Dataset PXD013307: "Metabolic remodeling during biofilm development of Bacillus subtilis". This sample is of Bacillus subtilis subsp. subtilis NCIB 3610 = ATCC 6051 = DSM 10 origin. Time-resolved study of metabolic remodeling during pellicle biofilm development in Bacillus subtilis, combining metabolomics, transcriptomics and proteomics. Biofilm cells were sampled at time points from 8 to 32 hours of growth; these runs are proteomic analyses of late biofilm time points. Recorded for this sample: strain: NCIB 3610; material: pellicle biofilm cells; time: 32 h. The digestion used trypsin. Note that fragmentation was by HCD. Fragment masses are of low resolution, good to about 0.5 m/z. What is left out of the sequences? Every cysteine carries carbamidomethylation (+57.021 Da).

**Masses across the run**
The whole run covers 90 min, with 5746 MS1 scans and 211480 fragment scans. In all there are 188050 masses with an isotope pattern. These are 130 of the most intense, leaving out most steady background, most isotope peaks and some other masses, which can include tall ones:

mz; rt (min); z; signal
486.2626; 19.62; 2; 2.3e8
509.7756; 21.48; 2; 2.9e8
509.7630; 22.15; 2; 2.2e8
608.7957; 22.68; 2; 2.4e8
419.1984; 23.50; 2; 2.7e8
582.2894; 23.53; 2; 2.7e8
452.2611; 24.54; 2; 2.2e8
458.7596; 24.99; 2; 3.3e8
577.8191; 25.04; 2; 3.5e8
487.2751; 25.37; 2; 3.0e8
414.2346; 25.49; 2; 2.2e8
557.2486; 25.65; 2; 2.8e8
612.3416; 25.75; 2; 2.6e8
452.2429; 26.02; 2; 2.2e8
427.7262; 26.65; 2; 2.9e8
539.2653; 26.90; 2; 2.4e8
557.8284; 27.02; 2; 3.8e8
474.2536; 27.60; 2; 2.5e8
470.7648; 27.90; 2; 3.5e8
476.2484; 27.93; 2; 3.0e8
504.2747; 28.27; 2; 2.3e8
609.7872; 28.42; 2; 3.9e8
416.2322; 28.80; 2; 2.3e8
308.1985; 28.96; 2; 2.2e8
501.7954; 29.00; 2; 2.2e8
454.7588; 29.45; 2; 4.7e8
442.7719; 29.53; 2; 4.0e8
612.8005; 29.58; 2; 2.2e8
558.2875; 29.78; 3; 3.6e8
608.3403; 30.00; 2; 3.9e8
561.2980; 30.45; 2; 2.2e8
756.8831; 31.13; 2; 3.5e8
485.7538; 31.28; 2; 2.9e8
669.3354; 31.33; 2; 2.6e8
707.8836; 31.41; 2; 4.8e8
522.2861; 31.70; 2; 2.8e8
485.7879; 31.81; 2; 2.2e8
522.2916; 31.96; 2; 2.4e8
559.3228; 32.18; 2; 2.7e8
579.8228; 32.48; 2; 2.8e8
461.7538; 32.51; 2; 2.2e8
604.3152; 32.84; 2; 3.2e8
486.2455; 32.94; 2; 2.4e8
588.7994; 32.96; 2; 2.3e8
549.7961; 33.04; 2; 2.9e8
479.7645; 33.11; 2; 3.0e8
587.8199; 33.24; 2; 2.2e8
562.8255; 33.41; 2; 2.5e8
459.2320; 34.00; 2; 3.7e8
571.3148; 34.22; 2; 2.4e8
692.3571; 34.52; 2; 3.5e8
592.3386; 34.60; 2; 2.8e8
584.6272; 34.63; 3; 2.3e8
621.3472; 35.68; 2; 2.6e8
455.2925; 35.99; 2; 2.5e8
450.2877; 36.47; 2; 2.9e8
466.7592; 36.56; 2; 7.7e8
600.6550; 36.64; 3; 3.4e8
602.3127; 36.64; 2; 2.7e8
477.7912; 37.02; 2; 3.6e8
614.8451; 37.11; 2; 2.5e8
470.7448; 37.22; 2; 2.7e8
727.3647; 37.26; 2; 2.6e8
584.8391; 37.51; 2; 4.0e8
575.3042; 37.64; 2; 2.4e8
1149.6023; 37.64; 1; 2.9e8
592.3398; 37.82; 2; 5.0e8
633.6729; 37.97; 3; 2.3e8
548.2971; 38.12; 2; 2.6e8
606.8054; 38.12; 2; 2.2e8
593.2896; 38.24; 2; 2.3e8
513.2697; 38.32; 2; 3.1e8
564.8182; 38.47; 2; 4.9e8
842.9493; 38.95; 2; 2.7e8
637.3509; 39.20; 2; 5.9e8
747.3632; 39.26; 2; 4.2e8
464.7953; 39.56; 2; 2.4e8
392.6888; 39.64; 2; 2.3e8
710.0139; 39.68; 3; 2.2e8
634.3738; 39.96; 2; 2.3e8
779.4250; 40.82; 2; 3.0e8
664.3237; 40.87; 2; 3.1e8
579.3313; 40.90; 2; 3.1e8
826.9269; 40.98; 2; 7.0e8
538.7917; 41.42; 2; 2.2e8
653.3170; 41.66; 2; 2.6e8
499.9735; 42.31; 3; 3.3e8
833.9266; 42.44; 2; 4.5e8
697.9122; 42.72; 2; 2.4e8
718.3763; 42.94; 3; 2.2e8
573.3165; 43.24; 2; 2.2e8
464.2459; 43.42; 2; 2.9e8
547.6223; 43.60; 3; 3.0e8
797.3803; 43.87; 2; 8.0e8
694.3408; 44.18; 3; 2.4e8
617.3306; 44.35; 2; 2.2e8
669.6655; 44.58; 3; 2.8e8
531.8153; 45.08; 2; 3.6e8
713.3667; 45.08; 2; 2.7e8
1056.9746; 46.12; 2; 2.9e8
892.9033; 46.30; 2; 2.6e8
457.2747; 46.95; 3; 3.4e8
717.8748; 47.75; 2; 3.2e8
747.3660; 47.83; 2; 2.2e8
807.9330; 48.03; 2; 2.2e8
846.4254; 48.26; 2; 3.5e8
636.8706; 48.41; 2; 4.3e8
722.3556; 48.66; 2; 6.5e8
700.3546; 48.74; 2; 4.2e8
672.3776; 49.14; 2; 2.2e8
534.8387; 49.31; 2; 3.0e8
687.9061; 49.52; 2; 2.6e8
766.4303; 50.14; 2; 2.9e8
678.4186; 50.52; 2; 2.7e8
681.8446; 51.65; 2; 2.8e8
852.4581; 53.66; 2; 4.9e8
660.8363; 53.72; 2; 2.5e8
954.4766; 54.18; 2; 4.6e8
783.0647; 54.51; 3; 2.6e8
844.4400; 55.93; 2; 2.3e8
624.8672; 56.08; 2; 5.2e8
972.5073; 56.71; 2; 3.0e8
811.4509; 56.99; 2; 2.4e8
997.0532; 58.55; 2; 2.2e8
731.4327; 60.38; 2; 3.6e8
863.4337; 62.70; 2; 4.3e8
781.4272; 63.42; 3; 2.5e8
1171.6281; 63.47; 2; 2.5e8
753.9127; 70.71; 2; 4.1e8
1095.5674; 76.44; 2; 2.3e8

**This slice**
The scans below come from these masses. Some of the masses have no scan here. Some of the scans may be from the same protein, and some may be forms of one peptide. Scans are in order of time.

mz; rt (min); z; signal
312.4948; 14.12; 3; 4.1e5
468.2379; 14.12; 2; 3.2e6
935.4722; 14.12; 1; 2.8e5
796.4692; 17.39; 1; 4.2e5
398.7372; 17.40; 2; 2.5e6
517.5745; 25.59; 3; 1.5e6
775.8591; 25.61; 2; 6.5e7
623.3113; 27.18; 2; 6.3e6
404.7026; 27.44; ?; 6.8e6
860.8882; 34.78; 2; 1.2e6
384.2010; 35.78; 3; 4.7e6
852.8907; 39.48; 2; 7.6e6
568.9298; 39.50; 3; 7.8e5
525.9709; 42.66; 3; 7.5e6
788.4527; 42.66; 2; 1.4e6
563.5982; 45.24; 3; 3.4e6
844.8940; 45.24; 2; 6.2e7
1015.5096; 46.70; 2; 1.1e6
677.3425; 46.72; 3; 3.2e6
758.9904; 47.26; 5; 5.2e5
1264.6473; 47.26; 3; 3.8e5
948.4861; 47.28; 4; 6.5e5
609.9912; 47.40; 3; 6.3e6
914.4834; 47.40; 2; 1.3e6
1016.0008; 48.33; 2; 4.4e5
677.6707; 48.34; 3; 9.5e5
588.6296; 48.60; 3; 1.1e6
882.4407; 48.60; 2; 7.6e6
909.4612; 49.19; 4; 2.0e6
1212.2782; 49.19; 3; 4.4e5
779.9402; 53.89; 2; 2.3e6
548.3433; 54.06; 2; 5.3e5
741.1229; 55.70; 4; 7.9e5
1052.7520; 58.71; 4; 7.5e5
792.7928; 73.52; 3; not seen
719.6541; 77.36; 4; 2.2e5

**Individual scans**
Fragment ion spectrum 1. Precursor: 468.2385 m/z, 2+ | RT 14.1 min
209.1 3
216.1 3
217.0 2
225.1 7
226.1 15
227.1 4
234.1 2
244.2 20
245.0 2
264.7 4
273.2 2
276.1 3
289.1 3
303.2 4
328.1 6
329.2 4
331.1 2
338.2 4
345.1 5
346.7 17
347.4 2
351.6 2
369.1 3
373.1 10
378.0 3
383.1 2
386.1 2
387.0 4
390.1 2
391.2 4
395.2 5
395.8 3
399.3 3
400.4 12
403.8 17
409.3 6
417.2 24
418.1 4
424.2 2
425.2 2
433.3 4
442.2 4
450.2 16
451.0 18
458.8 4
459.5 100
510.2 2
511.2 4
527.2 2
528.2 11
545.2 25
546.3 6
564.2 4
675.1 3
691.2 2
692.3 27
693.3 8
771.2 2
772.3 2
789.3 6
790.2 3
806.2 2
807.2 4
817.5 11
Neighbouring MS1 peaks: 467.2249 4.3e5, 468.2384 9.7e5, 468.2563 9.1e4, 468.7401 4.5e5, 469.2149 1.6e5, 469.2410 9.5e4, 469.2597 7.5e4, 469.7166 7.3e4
Top candidate: ENFQNRK
Confidence: probable, 95%
Protein: Peptidase T (pepT, P55179)
Labelled peaks:
prec-H2O^2+: 459.5
y5: 692.3
y4: 545.2
y3: 417.2
b2: 244.2
y6^2+: 403.8
y5^2+: 346.7
b2-H2O: 226.1
y4-NH3: 528.2
b3-H2O: 373.1
y5 13C: 693.3
b6: 789.3
y4 13C: 546.3
y2: 303.2
b3: 391.2
y3 13C: 418.1
y3-H2O: 399.3
b6 13C: 790.2
a2: 216.1
b6-NH3: 772.3
b6-H2O: 771.2

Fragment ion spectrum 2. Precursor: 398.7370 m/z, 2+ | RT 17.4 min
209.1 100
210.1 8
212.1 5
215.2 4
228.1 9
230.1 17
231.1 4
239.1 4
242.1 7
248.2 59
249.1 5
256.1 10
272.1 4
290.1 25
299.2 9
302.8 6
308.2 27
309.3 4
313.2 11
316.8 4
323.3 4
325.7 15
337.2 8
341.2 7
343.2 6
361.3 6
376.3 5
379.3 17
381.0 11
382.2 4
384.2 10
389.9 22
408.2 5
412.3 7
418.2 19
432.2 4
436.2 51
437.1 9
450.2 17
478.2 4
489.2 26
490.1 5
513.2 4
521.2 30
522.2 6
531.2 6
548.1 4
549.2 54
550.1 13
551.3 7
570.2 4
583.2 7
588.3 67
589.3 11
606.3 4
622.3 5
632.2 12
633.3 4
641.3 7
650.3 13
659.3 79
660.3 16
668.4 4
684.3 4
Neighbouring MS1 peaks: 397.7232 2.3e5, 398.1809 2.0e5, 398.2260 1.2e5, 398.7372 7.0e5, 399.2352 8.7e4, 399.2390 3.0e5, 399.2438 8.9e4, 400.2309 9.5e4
Top candidate: HAVAGLTK
Confidence: confident, 99%
Protein: 2-dehydro-3-deoxy-D-gluconate 5-dehydrogenase (kduD, P50842)
Labelled peaks:
b2: 209.1
y7: 659.3
y6: 588.3
y2: 248.2
b6: 549.2
b5: 436.2
a6: 521.2
b3: 308.2
y5: 489.2
b3-H2O: 290.1
prec-H2O^2+: 389.9
y4 or b5-H2O: 418.2
b4: 379.3
y2-H2O: 230.1
y7 13C: 660.3
b7^2+: 325.7
b7: 650.3
b6 13C: 550.1
b7-H2O: 632.2
y6 13C: 589.3
b5 13C: 437.1
y3-H2O: 343.2
b6-H2O: 531.2
a5: 408.2
y5 13C: 490.1
b7-H2O 13C: 633.3

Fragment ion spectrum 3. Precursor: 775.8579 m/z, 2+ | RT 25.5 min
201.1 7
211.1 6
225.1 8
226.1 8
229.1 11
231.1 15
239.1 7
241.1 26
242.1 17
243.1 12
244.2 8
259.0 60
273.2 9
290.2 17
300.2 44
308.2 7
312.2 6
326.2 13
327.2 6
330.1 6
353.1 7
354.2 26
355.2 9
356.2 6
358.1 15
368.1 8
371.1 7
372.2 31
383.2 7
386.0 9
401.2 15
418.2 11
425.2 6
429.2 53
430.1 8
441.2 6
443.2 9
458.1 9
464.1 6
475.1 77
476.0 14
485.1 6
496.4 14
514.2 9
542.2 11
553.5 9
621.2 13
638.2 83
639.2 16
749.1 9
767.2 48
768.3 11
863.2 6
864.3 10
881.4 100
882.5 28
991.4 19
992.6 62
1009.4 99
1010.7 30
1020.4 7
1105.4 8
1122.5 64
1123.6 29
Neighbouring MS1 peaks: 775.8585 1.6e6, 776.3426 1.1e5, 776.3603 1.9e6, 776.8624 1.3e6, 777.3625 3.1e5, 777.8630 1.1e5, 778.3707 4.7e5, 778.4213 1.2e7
Top candidate: AVEELQNEYGQDR
Confidence: confident, 99%
Protein: Peptidase T (pepT, P55179)
Labelled peaks:
y7: 881.4
y8: 1009.4
y5: 638.2
y4: 475.1
y9: 1122.5
b4: 429.2
b3: 300.2
y9 13C: 1123.6
y7 13C: 882.5
y8-H2O: 991.4
y2: 290.2
y5 13C: 639.2
a4 or y3-NH3: 401.2
y4 13C: 476.0
y5-NH3: 621.2
b5: 542.2
y3: 418.2
y7-NH3: 864.3
y4-NH3: 458.1
a5: 514.2
y2-NH3: 273.2
b4 13C: 430.1
y9-NH3 or a10: 1105.4
y7-H2O: 863.2
y7^2+: 441.2

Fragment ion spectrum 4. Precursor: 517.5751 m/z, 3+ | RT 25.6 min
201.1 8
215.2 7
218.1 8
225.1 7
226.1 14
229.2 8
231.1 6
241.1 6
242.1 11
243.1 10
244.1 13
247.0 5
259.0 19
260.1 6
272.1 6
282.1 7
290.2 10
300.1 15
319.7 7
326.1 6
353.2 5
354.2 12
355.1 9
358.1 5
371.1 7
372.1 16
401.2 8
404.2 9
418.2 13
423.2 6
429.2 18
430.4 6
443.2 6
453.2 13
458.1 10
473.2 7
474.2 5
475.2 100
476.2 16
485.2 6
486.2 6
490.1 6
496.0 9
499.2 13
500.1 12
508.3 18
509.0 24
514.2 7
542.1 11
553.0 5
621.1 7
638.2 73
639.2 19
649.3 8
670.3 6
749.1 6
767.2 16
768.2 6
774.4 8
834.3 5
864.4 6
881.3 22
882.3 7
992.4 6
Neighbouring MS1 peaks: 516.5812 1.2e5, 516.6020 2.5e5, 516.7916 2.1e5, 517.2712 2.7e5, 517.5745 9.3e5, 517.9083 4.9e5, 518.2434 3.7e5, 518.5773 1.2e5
The same neutral mass as scan 3, in a different charge state and at about the same time. Recurring here: scan 3's b3, b4, b5, y2, y3, y4, y5 and y7.
Top candidate: AVEELQNEYGQDR
Confidence: confident, 99%
Protein: Peptidase T (pepT, P55179)
Labelled peaks:
y4: 475.2
y5: 638.2
y7: 881.3
y5 13C: 639.2
b4: 429.2
y4 13C: 476.2
y6: 767.2
b3: 300.1
y3: 418.2
b5: 542.1
y2: 290.2
y4-NH3: 458.1
y3-NH3 or a4: 401.2
y7 13C: 882.3
b3-H2O: 282.1
b6: 670.3
b4 13C: 430.4
y6 13C: 768.2

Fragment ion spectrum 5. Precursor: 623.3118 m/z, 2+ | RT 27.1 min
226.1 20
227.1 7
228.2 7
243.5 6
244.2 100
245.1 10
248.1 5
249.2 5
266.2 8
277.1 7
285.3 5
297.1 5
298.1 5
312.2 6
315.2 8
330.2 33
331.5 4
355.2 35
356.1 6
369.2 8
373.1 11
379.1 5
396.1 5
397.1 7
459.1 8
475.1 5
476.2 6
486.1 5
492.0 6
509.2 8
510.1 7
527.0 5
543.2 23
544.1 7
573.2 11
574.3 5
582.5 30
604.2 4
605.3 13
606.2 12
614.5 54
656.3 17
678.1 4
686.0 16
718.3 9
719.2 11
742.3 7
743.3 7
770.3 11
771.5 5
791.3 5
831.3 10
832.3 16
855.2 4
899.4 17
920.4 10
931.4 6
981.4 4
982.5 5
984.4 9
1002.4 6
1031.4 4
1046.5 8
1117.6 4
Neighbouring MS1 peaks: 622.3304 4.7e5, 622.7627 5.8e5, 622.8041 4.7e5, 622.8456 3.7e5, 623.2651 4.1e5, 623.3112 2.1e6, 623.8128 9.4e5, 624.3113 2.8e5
Top candidate: QAM(+15.99)ENLGIEPK
Confidence: confident, 99%
Protein: Peptidase T (pepT, P55179)
Labelled peaks:
y2: 244.2
prec-H2O^2+: 614.5
y3-H2O: 355.2
b3-NH3: 330.2
y5: 543.2
y2-H2O: 226.1
y6: 656.3
y8: 899.4
b5-NH3: 573.2
y7: 770.3
y3: 373.1
b9-H2O: 984.4
y9: 1046.5
b4-NH3: 459.1
b7-H2O: 742.3
y5 13C: 544.1
b4: 476.2
b9: 1002.4
y4: 486.1
b5-NH3 13C: 574.3
y7 13C: 771.5
y10: 1117.6

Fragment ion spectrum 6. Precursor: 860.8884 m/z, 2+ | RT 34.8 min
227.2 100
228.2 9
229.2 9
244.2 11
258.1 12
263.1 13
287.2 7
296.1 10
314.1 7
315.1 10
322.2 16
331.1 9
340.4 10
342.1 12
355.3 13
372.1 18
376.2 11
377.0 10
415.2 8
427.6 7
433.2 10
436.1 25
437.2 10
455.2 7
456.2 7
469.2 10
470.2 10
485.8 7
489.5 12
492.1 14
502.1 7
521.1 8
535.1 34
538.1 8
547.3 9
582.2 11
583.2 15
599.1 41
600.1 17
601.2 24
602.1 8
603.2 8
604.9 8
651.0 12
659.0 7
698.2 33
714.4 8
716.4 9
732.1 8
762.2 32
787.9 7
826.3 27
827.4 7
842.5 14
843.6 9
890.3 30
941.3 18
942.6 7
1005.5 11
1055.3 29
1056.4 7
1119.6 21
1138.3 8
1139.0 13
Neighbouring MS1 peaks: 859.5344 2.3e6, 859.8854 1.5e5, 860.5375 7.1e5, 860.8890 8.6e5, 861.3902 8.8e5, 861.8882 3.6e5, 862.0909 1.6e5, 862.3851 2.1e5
Top candidate: ILLDM(+15.99)NDQYYNM(+15.99)R
Confidence: confident, 99%
Protein: Peptidase T (pepT, P55179)
Labelled peaks:
b2: 227.2
y4: 599.1
y5: 762.2
y6: 890.3
y3: 436.1
b8-H2O: 941.3
y4 13C: 600.1
y2 or b3-H2O: 322.2
y4-NH3: 582.2
b6: 716.4
b4: 455.2

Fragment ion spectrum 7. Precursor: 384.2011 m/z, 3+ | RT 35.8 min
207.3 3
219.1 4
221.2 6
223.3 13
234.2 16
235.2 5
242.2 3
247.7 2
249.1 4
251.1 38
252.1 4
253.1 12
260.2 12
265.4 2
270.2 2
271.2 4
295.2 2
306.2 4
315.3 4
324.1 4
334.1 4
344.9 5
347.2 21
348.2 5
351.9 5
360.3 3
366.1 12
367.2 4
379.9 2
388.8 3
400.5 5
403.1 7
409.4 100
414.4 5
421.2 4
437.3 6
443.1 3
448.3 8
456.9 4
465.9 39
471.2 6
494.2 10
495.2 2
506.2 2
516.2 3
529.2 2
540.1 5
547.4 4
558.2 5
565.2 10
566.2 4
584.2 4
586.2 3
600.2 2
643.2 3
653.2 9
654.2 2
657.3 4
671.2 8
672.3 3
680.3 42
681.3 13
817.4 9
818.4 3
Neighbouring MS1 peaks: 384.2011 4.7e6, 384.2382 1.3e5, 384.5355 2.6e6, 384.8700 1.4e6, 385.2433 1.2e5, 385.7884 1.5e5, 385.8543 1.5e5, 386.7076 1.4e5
Top candidate: GYLHDAFSLK
Confidence: confident, 99%
Protein: 2-dehydro-3-deoxy-D-gluconate 5-dehydrogenase (kduD, P50842)
Labelled peaks:
y7^2+: 409.4
y6: 680.3
y8^2+: 465.9
y3: 347.2
y6 13C: 681.3
y2: 260.2
y5: 565.2
y4: 494.2
y7: 817.4
b4: 471.2
b6: 657.3
a3: 306.2
y5 13C: 566.2
b3: 334.1
y7 13C: 818.4
b5: 586.2
y4 13C: 495.2

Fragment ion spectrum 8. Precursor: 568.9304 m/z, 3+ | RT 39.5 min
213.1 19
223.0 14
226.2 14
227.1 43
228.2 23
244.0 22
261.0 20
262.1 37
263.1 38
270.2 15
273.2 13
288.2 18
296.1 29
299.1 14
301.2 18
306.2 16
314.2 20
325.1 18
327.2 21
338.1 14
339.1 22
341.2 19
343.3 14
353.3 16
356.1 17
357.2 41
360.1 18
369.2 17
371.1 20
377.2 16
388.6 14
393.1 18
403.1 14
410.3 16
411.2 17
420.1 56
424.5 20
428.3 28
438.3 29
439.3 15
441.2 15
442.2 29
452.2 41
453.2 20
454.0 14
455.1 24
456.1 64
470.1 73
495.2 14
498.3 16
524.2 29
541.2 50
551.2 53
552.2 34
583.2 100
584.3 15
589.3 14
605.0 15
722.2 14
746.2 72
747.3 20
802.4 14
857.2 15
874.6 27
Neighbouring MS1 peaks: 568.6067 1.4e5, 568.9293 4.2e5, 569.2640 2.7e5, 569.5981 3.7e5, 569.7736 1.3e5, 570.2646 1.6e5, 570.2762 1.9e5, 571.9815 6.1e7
Against scan 6, this peptide measures about 15.99 Da lighter. The peaks in common include scan 6's b2. Moved by the same mass: that scan's y3 to 420.1, y4 to 583.2, y5 to 746.2.
Top candidate: ILLDM(+15.99)NDQYYNMR
Confidence: confident, 99%
Protein: Peptidase T (pepT, P55179)
Labelled peaks:
y4: 583.2
y5: 746.2
y3: 420.1
b2: 227.1
y5 13C: 747.3
y2: 306.2
y7^2+: 495.2
y3-NH3: 403.1

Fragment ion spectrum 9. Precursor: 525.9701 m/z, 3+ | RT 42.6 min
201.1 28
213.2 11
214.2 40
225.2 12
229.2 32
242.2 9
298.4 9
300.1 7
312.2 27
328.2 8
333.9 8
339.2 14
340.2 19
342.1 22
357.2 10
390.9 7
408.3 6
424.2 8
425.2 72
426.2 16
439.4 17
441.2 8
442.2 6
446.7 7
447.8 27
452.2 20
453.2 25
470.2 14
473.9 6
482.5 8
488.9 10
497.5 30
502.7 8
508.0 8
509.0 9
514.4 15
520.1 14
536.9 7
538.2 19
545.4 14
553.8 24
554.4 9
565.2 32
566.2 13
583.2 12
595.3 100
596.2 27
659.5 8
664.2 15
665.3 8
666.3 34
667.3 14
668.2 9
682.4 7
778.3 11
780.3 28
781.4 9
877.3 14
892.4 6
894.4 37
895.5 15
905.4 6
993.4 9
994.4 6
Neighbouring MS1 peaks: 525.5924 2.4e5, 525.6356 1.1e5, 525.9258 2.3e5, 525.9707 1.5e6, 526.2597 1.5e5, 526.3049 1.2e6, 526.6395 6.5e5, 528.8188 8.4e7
Top candidate: QIDILVNNAGIIHR
Confidence: confident, 99%
Protein: 2-dehydro-3-deoxy-D-gluconate 5-dehydrogenase (kduD, P50842)
Labelled peaks:
y5: 595.3
y3: 425.2
a2: 214.2
y8: 894.4
y6: 666.3
b5-H2O: 565.2
y9^2+: 497.5
y7: 780.3
y8^2+: 447.8
y2: 312.2
y5 13C: 596.2
b4-NH3: 453.2
y10^2+: 553.8
b4-H2O: 452.2
y4: 538.2
y3 13C: 426.2
y8 13C: 895.5
b3-H2O: 339.2
b4: 470.2
y6 13C: 667.3
y8-NH3: 877.3
b5: 583.2
b7-H2O: 778.3
y3^2+: 213.2
b3: 357.2
y9: 993.4
y7 13C: 781.4
b6: 682.4
y7^2+: 390.9
b8-H2O^2+: 446.7
y9 13C: 994.4
b8-H2O: 892.4

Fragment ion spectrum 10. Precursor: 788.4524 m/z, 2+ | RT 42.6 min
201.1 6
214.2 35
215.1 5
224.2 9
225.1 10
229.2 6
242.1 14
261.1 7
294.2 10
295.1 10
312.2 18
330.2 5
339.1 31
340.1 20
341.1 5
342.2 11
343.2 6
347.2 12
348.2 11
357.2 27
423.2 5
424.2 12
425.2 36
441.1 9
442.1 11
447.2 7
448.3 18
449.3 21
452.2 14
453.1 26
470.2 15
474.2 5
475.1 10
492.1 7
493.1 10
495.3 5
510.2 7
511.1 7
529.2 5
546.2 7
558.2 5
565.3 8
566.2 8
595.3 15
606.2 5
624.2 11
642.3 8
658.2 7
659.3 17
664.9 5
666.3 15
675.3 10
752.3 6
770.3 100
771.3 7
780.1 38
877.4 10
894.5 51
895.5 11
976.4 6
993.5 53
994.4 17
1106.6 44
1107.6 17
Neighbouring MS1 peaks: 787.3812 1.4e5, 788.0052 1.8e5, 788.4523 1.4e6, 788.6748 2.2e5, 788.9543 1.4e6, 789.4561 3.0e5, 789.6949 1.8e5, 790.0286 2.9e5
The same neutral mass as scan 9, in a different charge state and at about the same time. Recurring here: scan 9's b3, b4, y2, y3, y5, y6, y8 and y9.
Top candidate: QIDILVNNAGIIHR
Confidence: confident, 99%
Protein: 2-dehydro-3-deoxy-D-gluconate 5-dehydrogenase (kduD, P50842)
Labelled peaks:
y9: 993.5
y8: 894.5
y10: 1106.6
y3: 425.2
a2: 214.2
b3-H2O: 339.1
b3: 357.2
b4-NH3: 453.1
y2: 312.2
y10 13C: 1107.6
y9 13C: 994.4
y6: 666.3
y5: 595.3
b4: 470.2
b2: 242.1
b4-H2O: 452.2
y8 13C: 895.5
a4: 442.1
y8-NH3: 877.4
y2-H2O: 294.2
b2-NH3: 225.1
b2-H2O: 224.2
b5-H2O: 565.3
y9-NH3: 976.4

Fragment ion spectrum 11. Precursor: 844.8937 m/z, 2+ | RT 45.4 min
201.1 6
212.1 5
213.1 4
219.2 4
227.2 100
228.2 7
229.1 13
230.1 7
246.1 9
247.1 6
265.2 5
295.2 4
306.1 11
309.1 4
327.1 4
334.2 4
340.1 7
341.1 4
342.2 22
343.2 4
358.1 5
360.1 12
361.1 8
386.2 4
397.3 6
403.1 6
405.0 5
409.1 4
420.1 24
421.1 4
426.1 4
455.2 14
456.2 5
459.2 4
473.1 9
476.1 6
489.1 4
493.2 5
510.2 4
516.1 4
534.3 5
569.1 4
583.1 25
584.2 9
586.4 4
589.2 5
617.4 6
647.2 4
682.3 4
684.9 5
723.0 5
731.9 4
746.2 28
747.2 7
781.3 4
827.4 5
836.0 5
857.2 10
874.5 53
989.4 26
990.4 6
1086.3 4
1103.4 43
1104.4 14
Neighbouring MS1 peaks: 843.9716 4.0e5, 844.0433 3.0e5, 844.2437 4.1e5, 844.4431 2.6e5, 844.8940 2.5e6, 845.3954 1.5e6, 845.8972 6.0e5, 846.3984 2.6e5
Compared with scan 8, the neutral mass is about 16.00 Da lighter. Recurring here: scan 8's b2, y2, y3, y4 and y5.
Top candidate: ILLDMNDQYYNMR
Confidence: confident, 99%
Protein: Peptidase T (pepT, P55179)
Labelled peaks:
b2: 227.2
y6: 874.5
y8: 1103.4
y5: 746.2
y7: 989.4
y4: 583.1
y3: 420.1
y8 13C: 1104.4
b4: 455.2
y2: 306.1
y4 13C: 584.2
b3: 340.1
y5 13C: 747.2
y7 13C: 990.4
y3-NH3: 403.1
b4 13C: 456.2
b5: 586.4
b6-H2O: 682.3
y8-NH3: 1086.3
y3 13C: 421.1

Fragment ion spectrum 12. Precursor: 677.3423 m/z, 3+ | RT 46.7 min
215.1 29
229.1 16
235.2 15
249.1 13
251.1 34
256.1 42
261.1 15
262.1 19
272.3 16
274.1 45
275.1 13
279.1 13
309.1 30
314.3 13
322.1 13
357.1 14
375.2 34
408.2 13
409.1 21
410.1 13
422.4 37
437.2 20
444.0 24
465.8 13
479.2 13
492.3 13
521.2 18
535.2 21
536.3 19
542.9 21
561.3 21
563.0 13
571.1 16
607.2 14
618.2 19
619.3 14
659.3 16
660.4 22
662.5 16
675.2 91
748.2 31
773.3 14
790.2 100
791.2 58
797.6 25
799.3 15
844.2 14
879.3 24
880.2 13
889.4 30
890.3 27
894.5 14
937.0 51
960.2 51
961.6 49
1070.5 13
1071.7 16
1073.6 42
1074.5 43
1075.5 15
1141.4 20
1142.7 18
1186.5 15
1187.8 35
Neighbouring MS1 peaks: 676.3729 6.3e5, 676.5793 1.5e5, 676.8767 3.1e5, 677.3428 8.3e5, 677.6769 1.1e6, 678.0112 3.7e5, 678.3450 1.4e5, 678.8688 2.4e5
Top candidate: ASDYVNGHILAVDGGWLSR
Confidence: confident, 99%
Protein: 2-dehydro-3-deoxy-D-gluconate 5-dehydrogenase (kduD, P50842)
Labelled peaks:
y7: 790.2
y6: 675.2
y7 13C: 791.2
y17^2+: 937.0
b3: 274.1
y10: 1073.6
y3: 375.2
y14^2+: 748.2
y8: 889.4
y15^2+: 797.6
a4: 409.1
y4: 561.3
b11: 1141.4
b4: 437.2
y2: 262.1
y5: 618.2
b11^2+: 571.1
y12^2+: 662.5
y11: 1186.5
y3-H2O: 357.1
b8: 844.2
y7-NH3: 773.3
b10: 1070.5
b9^2+: 479.2

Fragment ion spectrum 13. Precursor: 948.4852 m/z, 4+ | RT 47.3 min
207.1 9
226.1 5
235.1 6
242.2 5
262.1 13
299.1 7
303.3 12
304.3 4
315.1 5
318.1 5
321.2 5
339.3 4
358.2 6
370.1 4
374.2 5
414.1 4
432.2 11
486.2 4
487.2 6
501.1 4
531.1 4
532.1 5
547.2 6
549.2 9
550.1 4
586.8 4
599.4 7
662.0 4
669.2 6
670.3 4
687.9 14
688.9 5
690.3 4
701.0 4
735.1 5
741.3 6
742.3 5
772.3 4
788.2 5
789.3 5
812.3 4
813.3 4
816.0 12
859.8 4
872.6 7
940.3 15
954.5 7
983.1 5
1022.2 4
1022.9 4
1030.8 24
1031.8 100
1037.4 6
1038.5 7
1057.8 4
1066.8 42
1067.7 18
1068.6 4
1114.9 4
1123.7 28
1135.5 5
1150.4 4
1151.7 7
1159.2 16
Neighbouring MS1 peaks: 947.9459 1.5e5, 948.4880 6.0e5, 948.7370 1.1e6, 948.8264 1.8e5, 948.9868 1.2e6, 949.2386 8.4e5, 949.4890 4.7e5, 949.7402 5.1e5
Top candidate: SFANEWAASGIQVNAIAPGYISTANTKPIRDDEKR
Confidence: probable, 90%
Protein: 2-dehydro-3-deoxy-D-gluconate 5-dehydrogenase (kduD, P50842)
Labelled peaks:
y19^2+: 1066.8
y18^2+: 1030.8
y18^3+: 687.9
y14^2+: 816.0
y2: 303.3
y3: 432.2
b5: 549.2
a2: 207.1
y4: 547.2
b2: 235.1
b5-NH3: 532.1
b7-NH3: 789.3
b5 13C: 550.1

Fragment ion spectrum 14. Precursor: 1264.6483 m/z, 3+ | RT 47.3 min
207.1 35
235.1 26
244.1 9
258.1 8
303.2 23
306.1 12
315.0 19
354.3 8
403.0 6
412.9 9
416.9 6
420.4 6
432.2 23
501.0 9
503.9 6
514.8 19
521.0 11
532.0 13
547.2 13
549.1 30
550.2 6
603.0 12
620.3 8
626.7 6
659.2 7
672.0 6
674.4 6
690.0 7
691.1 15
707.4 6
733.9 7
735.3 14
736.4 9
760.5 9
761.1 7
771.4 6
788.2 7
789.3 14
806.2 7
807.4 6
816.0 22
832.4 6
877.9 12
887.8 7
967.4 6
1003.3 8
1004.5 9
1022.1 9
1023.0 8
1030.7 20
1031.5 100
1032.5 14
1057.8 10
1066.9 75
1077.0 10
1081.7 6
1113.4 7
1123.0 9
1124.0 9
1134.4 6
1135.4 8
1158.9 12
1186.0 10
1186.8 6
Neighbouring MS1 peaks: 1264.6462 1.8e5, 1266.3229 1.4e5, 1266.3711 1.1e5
Top candidate: SFANEWAASGIQVNAIAPGYISTANTKPIRDDEKR as its M+1 isotope
Confidence: probable, 85%
Protein: 2-dehydro-3-deoxy-D-gluconate 5-dehydrogenase (kduD, P50842)
Labelled peaks:
y18^2+: 1031.5
y19^2+: 1066.9
a2: 207.1
b5: 549.1
b2: 235.1
y2: 303.2
y3: 432.2
y14^2+: 816.0
y8^2+: 514.8
b7-NH3: 789.3
b6: 735.3
y4: 547.2
b3: 306.1
y21^2+: 1158.9
y20^2+: 1123.0
y18-H2O^2+: 1022.1
b10-H2O: 1003.3
a6: 707.4
b5 13C: 550.2
b11: 1134.4

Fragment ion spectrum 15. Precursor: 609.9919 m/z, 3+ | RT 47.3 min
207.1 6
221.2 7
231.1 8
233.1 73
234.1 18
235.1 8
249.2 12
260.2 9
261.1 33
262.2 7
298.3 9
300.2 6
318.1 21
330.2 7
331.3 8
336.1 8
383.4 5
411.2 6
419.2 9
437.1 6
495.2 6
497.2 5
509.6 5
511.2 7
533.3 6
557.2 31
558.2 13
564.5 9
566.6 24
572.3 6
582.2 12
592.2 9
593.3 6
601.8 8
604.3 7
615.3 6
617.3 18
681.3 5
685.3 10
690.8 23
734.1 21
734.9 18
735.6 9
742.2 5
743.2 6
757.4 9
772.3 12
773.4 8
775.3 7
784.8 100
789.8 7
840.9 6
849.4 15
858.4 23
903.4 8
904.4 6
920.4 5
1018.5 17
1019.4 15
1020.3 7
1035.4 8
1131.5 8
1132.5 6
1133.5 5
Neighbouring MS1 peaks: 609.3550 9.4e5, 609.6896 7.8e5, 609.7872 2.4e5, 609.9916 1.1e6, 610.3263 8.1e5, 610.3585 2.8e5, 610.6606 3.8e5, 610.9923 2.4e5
Top candidate: IFTSFTLDMSKPEAIK
Confidence: confident, 99%
Protein: 2-dehydro-3-deoxy-D-gluconate 5-dehydrogenase (kduD, P50842)
Labelled peaks:
b14^2+ or y14^2+: 784.8
a2: 233.1
b2: 261.1
y5: 557.2
y10^2+ or y15-H2O^3+: 566.6
y12^2+: 690.8
y15^2+: 858.4
y13^2+: 734.1
y11^2+: 617.3
y9: 1018.5
y5 13C: 558.2
y7: 772.3
y6: 685.3
y2: 260.2
y8: 903.4
y3: 331.3
y10: 1131.5
y10 13C: 1132.5

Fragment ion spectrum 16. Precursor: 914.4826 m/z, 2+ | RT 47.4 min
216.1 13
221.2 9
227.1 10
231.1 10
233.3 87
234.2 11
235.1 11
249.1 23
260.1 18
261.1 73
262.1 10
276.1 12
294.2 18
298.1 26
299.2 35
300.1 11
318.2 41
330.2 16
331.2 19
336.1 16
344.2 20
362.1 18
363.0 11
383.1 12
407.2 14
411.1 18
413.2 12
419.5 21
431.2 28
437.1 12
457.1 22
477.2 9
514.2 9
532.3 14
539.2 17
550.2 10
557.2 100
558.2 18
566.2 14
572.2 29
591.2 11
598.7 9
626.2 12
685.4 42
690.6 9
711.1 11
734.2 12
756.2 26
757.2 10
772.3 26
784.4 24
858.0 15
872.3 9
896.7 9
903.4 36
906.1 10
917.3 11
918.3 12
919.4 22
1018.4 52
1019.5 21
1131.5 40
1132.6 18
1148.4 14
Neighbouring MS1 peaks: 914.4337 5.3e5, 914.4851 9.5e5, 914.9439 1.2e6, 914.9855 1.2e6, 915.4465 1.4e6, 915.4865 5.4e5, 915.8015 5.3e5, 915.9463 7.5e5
Same neutral mass as scan 15, at another charge and at about the same time. The peaks in common include that scan's y3, y5, y6, y7, y8, y9, y10 and y15^2+.
Top candidate: IFTSFTLDMSKPEAIK
Confidence: confident, 98%
Protein: 2-dehydro-3-deoxy-D-gluconate 5-dehydrogenase (kduD, P50842)
Labelled peaks:
y5: 557.2
a2: 233.3
b2: 261.1
y9: 1018.4
y6: 685.4
y10: 1131.5
y8: 903.4
b4-H2O: 431.2
y7: 772.3
y14^2+: 784.4
y9 13C: 1019.5
b3-H2O: 344.2
y3: 331.2
b3: 362.1
y2: 260.1
y10 13C: 1132.6
y5 13C: 558.2
y15^2+: 858.0
y10^2+: 566.2

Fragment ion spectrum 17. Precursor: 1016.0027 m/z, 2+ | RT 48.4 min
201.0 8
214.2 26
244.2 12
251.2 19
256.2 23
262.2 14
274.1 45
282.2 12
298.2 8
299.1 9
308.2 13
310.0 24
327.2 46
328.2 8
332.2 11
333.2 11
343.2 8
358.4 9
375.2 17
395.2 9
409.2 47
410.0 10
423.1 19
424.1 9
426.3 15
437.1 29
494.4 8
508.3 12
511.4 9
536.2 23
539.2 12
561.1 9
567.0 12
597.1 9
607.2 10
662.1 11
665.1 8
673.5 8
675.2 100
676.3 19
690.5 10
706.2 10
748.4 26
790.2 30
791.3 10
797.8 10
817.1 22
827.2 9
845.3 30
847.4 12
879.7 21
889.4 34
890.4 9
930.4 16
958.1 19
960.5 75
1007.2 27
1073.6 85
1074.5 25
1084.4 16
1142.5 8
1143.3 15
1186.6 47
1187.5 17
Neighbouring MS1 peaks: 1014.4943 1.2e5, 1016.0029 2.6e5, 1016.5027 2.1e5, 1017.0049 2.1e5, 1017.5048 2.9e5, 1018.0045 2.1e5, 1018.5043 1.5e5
Against scan 12, the neutral mass is about 0.99 Da heavier. Recurring here: scan 12's y3, y4, y6, y7, y8, y10, y11 and y14^2+.
Top candidate: ASDYVN(+0.98)GHILAVDGGWLSR
Confidence: probable, 95%
Protein: 2-dehydro-3-deoxy-D-gluconate 5-dehydrogenase (kduD, P50842)
Labelled peaks:
y6: 675.2
y10: 1073.6
y9: 960.5
a4: 409.2
y11: 1186.6
b3: 274.1
y8: 889.4
b8: 845.3
y7: 790.2
b4: 437.1
prec-H2O^2+: 1007.2
y14^2+: 748.4
y10 13C: 1074.5
b5: 536.2
a8: 817.1
y6 13C: 676.3
y11 13C: 1187.5
y3: 375.2
y2: 262.2
a5: 508.3
y7 13C: 791.3
y4: 561.1
y8 13C: 890.4
b8-H2O: 827.2
b11: 1142.5

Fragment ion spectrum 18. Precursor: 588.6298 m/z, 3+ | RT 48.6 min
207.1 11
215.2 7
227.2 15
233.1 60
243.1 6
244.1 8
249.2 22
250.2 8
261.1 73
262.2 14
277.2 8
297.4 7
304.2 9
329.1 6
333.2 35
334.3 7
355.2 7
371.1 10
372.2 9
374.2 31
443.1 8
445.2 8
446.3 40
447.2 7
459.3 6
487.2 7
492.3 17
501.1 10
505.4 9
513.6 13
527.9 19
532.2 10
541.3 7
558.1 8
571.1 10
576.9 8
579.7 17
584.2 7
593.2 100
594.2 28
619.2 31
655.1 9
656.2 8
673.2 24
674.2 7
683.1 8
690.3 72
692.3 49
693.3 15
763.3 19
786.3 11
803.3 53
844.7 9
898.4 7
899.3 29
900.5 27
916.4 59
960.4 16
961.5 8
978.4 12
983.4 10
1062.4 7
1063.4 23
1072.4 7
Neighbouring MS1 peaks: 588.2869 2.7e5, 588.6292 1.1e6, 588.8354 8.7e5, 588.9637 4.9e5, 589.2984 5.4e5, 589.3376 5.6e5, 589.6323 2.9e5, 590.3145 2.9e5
Top candidate: WGQADDIGGTAVFLASR
Confidence: confident, 99%
Protein: 2-dehydro-3-deoxy-D-gluconate 5-dehydrogenase (kduD, P50842)
Labelled peaks:
y5: 593.2
y6: 692.3
y4: 446.3
y3: 333.2
y5 13C: 594.2
b6: 673.2
b11-H2O^2+: 527.9
y7: 763.3
b10-H2O^2+: 492.3
y6 13C: 693.3
y10: 978.4
b7: 786.3
b10^2+: 501.1
b10-H2O: 983.4
b6-H2O: 655.1
b2: 244.1
b5: 558.1
b4: 443.1
b11: 1072.4
b3-NH3: 355.2
y5^2+: 297.4
b6 13C: 674.2
b5-NH3: 541.3
y4 13C: 447.2

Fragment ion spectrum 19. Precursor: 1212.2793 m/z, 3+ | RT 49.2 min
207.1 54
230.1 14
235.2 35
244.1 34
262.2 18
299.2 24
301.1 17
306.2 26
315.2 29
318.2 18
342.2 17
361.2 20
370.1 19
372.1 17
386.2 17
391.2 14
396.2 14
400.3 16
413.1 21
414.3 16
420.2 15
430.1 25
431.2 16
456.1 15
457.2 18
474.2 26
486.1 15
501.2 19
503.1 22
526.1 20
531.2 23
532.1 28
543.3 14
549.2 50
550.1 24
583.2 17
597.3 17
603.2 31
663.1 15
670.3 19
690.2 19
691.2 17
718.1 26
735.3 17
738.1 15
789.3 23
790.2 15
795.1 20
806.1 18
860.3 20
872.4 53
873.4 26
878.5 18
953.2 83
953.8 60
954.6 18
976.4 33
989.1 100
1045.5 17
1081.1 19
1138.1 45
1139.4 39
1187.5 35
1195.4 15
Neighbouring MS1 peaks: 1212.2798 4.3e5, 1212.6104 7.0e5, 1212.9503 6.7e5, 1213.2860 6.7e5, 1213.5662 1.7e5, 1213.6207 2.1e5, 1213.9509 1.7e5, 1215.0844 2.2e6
Relative to scan 13, this peptide measures about 156.10 Da lighter. Recurring here: that scan's b2 and b5. Shifted by that mass, divided by the ion's charge: scan 13's y4 to 391.2 (y3 here), y18^2+ to 953.2 (y17^2+ here).
Top candidate: SFANEWAASGIQVNAIAPGYISTANTKPIRDDEK
Confidence: probable, 90%
Protein: 2-dehydro-3-deoxy-D-gluconate 5-dehydrogenase (kduD, P50842)
Labelled peaks:
y17^2+: 953.2
a2: 207.1
y7: 872.4
b5: 549.2
y21^2+: 1138.1
y22^2+: 1187.5
b2: 235.2
b5-NH3: 532.1
y7 13C: 873.4
b3: 306.2
b5 13C: 550.1
b7-NH3: 789.3
b5-H2O: 531.2
b8-NH3: 860.3
b6: 735.3
y19^2+: 1045.5
b4: 420.2
b7-NH3 13C: 790.2
y3: 391.2

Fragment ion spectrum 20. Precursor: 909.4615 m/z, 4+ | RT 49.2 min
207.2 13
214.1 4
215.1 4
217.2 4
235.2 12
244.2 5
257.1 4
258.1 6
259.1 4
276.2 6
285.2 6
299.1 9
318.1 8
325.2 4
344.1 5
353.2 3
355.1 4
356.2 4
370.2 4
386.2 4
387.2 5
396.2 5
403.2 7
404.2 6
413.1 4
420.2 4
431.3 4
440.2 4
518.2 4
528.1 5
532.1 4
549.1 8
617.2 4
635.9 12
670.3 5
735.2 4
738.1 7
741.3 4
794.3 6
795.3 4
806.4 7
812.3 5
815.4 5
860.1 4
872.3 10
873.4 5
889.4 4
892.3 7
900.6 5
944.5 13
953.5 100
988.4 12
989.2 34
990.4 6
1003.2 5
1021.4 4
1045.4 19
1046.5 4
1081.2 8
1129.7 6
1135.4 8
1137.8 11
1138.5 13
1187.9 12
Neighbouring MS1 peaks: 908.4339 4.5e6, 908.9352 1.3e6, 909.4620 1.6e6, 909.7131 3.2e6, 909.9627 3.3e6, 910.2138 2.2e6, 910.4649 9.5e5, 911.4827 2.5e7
Same neutral mass as scan 19, at another charge and at about the same time. Recurring here: scan 19's b2, b4, y19^2+ and y21^2+.
Top candidate: SFANEWAASGIQVNAIAPGYISTANTKPIRDDEK
Confidence: probable, 90%
Protein: 2-dehydro-3-deoxy-D-gluconate 5-dehydrogenase (kduD, P50842)
Labelled peaks:
y19^2+: 1045.4
a2: 207.2
b2: 235.2
y18^2+: 988.4
y17^3+: 635.9
y21^2+: 1137.8
y24^3+ or y7: 872.3
b4-NH3: 403.2
b7: 806.4
y2: 276.2
b2-H2O: 217.2
b10: 1021.4
b4: 420.2

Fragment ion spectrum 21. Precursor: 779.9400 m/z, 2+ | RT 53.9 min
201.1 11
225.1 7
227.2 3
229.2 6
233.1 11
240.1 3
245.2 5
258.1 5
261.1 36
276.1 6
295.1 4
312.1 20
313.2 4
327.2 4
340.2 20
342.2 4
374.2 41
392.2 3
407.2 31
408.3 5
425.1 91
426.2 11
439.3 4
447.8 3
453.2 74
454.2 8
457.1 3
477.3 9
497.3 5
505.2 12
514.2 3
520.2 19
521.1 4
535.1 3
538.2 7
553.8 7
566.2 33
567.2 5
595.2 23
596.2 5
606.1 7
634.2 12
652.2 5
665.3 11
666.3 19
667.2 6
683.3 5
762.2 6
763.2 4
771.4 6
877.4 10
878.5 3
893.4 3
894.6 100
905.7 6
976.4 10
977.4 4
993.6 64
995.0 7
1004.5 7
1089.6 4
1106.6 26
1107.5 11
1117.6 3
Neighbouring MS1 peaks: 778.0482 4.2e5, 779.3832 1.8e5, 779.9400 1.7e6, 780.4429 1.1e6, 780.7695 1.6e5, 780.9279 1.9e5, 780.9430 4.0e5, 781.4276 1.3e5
Against scan 9, this peptide measures about 17.02 Da lighter. Recurring here: scan 9's y3, y5, y6, y8, y8^2+, y9, y9^2+ and y10^2+. Moved by the same mass: that scan's b3 to 340.2, b4 to 453.2, b5 to 566.2, b6 to 665.3.
Top candidate: (-17.03)-QIDILVNNAGIIHR
Confidence: confident, 99%
Protein: 2-dehydro-3-deoxy-D-gluconate 5-dehydrogenase (kduD, P50842)
Labelled peaks:
y8: 894.6
y3: 425.1
b4: 453.2
y9: 993.6
b5: 566.2
y3-H2O: 407.2
y10: 1106.6
y5: 595.2
y2 or a3: 312.1
b3: 340.2
y4-H2O: 520.2
y6: 666.3
y3 13C: 426.2
b6: 665.3
y10 13C: 1107.5
y8-NH3: 877.4
y9-NH3: 976.4
b4 13C: 454.2
y10^2+: 553.8
b2: 225.1
b10-NH3: 1004.5
y6 13C: 667.2
y9^2+: 497.3
y5 13C: 596.2
b5 13C: 567.2
y4-H2O 13C: 521.1
y10-NH3: 1089.6
y9-NH3 13C: 977.4
y2-NH3: 295.1
b8: 893.4
y8-NH3 13C: 878.5
y8^2+: 447.8
b11-NH3: 1117.6

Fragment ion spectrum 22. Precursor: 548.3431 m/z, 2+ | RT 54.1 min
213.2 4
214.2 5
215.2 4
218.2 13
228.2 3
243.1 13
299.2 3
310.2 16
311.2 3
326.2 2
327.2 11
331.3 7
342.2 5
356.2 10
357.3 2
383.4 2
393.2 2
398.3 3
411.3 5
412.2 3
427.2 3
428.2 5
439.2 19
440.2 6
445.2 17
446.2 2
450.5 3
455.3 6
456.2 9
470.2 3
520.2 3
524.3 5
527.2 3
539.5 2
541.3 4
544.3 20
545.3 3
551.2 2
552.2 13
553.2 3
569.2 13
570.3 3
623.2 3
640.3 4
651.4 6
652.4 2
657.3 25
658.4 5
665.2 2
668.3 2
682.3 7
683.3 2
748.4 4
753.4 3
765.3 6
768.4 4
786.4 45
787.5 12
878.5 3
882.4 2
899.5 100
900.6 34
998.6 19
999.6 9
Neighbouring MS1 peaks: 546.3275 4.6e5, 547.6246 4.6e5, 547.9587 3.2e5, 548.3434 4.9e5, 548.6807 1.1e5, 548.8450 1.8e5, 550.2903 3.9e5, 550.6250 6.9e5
Top candidate: PVIEIVNIAK
Confidence: confident, 99%
Protein: Peptidase T (pepT, P55179)
Labelled peaks:
y8: 899.5
y7: 786.4
y8 13C: 900.6
y6: 657.3
y5: 544.3
y9: 998.6
b4: 439.2
y4: 445.2
b3: 310.2
y2: 218.2
b5: 552.2
y7 13C: 787.5
y9 13C: 999.6
y3: 331.3
b4 13C: 440.2
b6: 651.4
a4: 411.3
y6 13C: 658.4
y4-NH3: 428.2
b7-NH3: 748.4
y7-H2O: 768.4
y5 13C: 545.3
b5 13C: 553.2
y5-NH3: 527.2
b8: 878.5
y4 13C: 446.2
b6 13C: 652.4

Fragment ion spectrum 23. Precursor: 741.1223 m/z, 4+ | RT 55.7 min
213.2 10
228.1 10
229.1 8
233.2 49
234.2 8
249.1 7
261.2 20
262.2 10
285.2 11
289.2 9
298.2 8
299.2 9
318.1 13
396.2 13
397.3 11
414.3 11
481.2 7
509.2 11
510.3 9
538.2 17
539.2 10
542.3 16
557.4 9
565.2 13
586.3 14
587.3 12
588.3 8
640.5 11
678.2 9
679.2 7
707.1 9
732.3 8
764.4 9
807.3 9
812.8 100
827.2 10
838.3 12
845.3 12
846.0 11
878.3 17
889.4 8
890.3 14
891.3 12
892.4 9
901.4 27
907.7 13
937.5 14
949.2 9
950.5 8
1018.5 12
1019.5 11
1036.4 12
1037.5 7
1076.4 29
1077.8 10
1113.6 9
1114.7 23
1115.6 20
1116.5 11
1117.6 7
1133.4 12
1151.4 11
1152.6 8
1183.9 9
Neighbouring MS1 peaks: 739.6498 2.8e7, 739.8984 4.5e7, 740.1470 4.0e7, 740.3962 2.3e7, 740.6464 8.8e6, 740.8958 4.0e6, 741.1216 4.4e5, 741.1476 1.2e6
Top candidate: IFTSFTLDMSKPEAIKDSAAELFENR as its M+1 isotope
Confidence: confident, 99%
Protein: 2-dehydro-3-deoxy-D-gluconate 5-dehydrogenase (kduD, P50842)
Labelled peaks:
a2: 233.2
y19^2+: 1076.4
b2: 261.2
y7: 878.3
y4: 565.2
y15^2+: 845.3
y22^3+: 838.3
y9: 1036.4
y18^2+ or y9-H2O: 1018.5
y11^2+: 640.5
y10: 1151.4
b20^2+: 1077.8
y5: 678.2
y6: 807.3
y2: 289.2
y13^2+: 732.3
y10 13C: 1152.6
y9 13C: 1037.5

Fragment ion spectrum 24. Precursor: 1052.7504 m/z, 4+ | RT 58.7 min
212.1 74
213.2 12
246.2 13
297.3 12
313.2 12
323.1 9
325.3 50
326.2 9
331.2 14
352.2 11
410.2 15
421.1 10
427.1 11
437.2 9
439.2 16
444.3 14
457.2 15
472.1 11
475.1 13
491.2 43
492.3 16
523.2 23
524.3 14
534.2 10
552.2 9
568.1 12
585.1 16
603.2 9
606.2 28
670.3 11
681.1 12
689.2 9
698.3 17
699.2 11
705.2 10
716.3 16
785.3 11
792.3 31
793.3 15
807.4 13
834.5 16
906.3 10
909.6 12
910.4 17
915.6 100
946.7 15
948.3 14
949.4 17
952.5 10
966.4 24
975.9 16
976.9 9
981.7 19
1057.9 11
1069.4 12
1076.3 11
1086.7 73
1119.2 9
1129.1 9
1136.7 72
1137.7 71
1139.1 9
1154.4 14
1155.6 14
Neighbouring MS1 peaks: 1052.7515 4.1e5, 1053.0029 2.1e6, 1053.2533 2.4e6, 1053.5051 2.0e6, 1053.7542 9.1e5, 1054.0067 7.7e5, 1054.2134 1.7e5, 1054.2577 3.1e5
Top candidate: GGTDGSQLSYMGLPTPNIFTGGENFHGKFEYISVDNMVK
Confidence: probable, 90%
Protein: Peptidase T (pepT, P55179)
Labelled peaks:
y24^3+: 915.6
y20^2+: 1136.7
y4: 491.2
y7: 792.3
y5: 606.2
b10: 966.4
b8-H2O: 698.3
b8: 716.3
b7-H2O: 585.1
y4 13C: 492.3
y7 13C: 793.3
b6-H2O: 457.2
b10-H2O: 948.3
b4: 331.2
b12: 1154.4
y2: 246.2
b6: 475.1
b9-H2O: 785.3
y6: 705.2
b7: 603.2

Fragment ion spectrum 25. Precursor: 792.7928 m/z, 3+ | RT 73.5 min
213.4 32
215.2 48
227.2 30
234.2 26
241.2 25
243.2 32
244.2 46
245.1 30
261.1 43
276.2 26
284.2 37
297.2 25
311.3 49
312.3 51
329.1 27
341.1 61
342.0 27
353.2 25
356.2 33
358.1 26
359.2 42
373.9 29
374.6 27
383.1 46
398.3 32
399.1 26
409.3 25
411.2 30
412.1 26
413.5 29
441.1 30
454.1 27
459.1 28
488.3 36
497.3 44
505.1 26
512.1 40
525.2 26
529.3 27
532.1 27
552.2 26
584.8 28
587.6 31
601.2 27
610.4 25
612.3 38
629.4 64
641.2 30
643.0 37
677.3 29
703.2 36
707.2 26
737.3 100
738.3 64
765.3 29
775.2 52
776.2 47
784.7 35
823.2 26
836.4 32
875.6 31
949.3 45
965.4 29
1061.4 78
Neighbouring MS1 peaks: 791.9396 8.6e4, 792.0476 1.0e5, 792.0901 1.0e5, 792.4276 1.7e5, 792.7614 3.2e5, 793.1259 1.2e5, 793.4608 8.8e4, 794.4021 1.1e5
Top candidate: IINIASLLSFQGGILVPAYTASK
Confidence: probable, 90%
Protein: 2-dehydro-3-deoxy-D-gluconate 5-dehydrogenase (kduD, P50842)
Labelled peaks:
y7: 737.3
b12^2+: 629.4
b3: 341.1
y9: 949.3
b6: 612.3
y8: 836.4
b2: 227.2
b4: 454.1
b11^2+: 601.2
y2: 234.2
b5: 525.2
y5-NH3: 552.2

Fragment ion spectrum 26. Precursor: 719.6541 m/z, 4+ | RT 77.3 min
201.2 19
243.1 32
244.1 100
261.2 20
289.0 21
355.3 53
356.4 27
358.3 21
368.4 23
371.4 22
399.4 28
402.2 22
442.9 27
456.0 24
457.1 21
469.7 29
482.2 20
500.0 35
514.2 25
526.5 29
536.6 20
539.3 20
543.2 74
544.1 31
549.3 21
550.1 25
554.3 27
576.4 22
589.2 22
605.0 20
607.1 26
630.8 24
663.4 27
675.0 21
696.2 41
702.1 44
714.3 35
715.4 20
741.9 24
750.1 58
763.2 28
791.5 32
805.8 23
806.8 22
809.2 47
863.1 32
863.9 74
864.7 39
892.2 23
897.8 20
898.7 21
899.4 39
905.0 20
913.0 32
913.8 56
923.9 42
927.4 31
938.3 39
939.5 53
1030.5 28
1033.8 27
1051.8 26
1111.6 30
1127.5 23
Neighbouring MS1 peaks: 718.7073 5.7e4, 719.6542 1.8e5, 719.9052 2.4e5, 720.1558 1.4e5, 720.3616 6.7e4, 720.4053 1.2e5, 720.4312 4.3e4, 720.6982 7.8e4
Against scan 5, this peptide measures about 1629.98 Da heavier. Recurring here: that scan's y2, y5 and y8.
Top candidate: EKIEPVIEIVNIAK(+70.04)QAMENLGIEPK
Confidence: likely, 70%
Protein: Peptidase T (pepT, P55179), if the peptide is right
Labelled peaks:
y2: 244.1
y5: 543.2
y15^2+: 863.9
y13^2+: 750.1
b7: 809.2
b16^2+: 923.9
b6: 696.2
b8: 938.3
y8: 899.4
b4: 500.0
y12^2+: 714.3
y16^2+: 913.0
y5 13C: 544.1
b8^2+: 469.7
b9^2+: 526.5
y9: 1030.5
y18^2+: 1033.8

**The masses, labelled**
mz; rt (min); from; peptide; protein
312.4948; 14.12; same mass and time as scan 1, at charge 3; ENFQNRK; pepT
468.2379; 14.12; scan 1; ENFQNRK; pepT
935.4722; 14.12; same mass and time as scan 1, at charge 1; ENFQNRK; pepT
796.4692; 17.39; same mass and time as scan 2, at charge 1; HAVAGLTK; kduD
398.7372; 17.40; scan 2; HAVAGLTK; kduD
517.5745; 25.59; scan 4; AVEELQNEYGQDR; pepT
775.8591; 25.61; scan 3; AVEELQNEYGQDR; pepT
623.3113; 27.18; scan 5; QAM(+15.99)ENLGIEPK; pepT
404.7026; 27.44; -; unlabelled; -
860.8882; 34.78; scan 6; ILLDM(+15.99)NDQYYNM(+15.99)R; pepT
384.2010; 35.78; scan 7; GYLHDAFSLK; kduD
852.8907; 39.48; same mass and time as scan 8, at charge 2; ILLDM(+15.99)NDQYYNMR; pepT
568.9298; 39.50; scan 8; ILLDM(+15.99)NDQYYNMR; pepT
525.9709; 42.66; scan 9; QIDILVNNAGIIHR; kduD
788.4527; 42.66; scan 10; QIDILVNNAGIIHR; kduD
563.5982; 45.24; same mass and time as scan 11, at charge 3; ILLDMNDQYYNMR; pepT
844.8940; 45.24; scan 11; ILLDMNDQYYNMR; pepT
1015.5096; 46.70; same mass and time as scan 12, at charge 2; ASDYVNGHILAVDGGWLSR; kduD
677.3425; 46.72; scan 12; ASDYVNGHILAVDGGWLSR; kduD
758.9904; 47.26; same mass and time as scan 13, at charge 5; SFANEWAASGIQVNAIAPGYISTANTKPIRDDEKR; kduD
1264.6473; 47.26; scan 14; SFANEWAASGIQVNAIAPGYISTANTKPIRDDEKR as its M+1 isotope; kduD
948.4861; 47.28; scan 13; SFANEWAASGIQVNAIAPGYISTANTKPIRDDEKR; kduD
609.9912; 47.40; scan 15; IFTSFTLDMSKPEAIK; kduD
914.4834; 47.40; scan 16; IFTSFTLDMSKPEAIK; kduD
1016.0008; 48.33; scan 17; ASDYVN(+0.98)GHILAVDGGWLSR; kduD
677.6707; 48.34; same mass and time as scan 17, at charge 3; ASDYVN(+0.98)GHILAVDGGWLSR; kduD
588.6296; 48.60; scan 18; WGQADDIGGTAVFLASR; kduD
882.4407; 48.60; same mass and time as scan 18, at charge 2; WGQADDIGGTAVFLASR; kduD
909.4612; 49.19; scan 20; SFANEWAASGIQVNAIAPGYISTANTKPIRDDEK; kduD
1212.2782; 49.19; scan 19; SFANEWAASGIQVNAIAPGYISTANTKPIRDDEK; kduD
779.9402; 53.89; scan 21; (-17.03)-QIDILVNNAGIIHR; kduD
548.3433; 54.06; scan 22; PVIEIVNIAK; pepT
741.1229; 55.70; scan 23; IFTSFTLDMSKPEAIKDSAAELFENR as its M+1 isotope; kduD
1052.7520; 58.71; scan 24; GGTDGSQLSYMGLPTPNIFTGGENFHGKFEYISVDNMVK; pepT
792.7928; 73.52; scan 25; IINIASLLSFQGGILVPAYTASK; kduD
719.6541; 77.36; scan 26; EKIEPVIEIVNIAK(+70.04)QAMENLGIEPK (uncertain); pepT, if the peptide is right

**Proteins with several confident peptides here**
- Scans 1, 3, 4, 5, 6, 8, 11, 22 and 24: 6 peptides of Peptidase T (pepT, P55179). These scans cover residues 288-294, 300-325, 330-350 and 356-394 of its 410 residues. Scan 26 may belong here too.
- Scans 2, 7, 9, 10, 12, 13, 14, 15, 16, 17, 18, 19, 20, 21, 23 and 25: 10 peptides of 2-dehydro-3-deoxy-D-gluconate 5-dehydrogenase (kduD, P50842). These scans cover residues 2-11, 61-100, 141-206 and 219-254 of its 254 residues.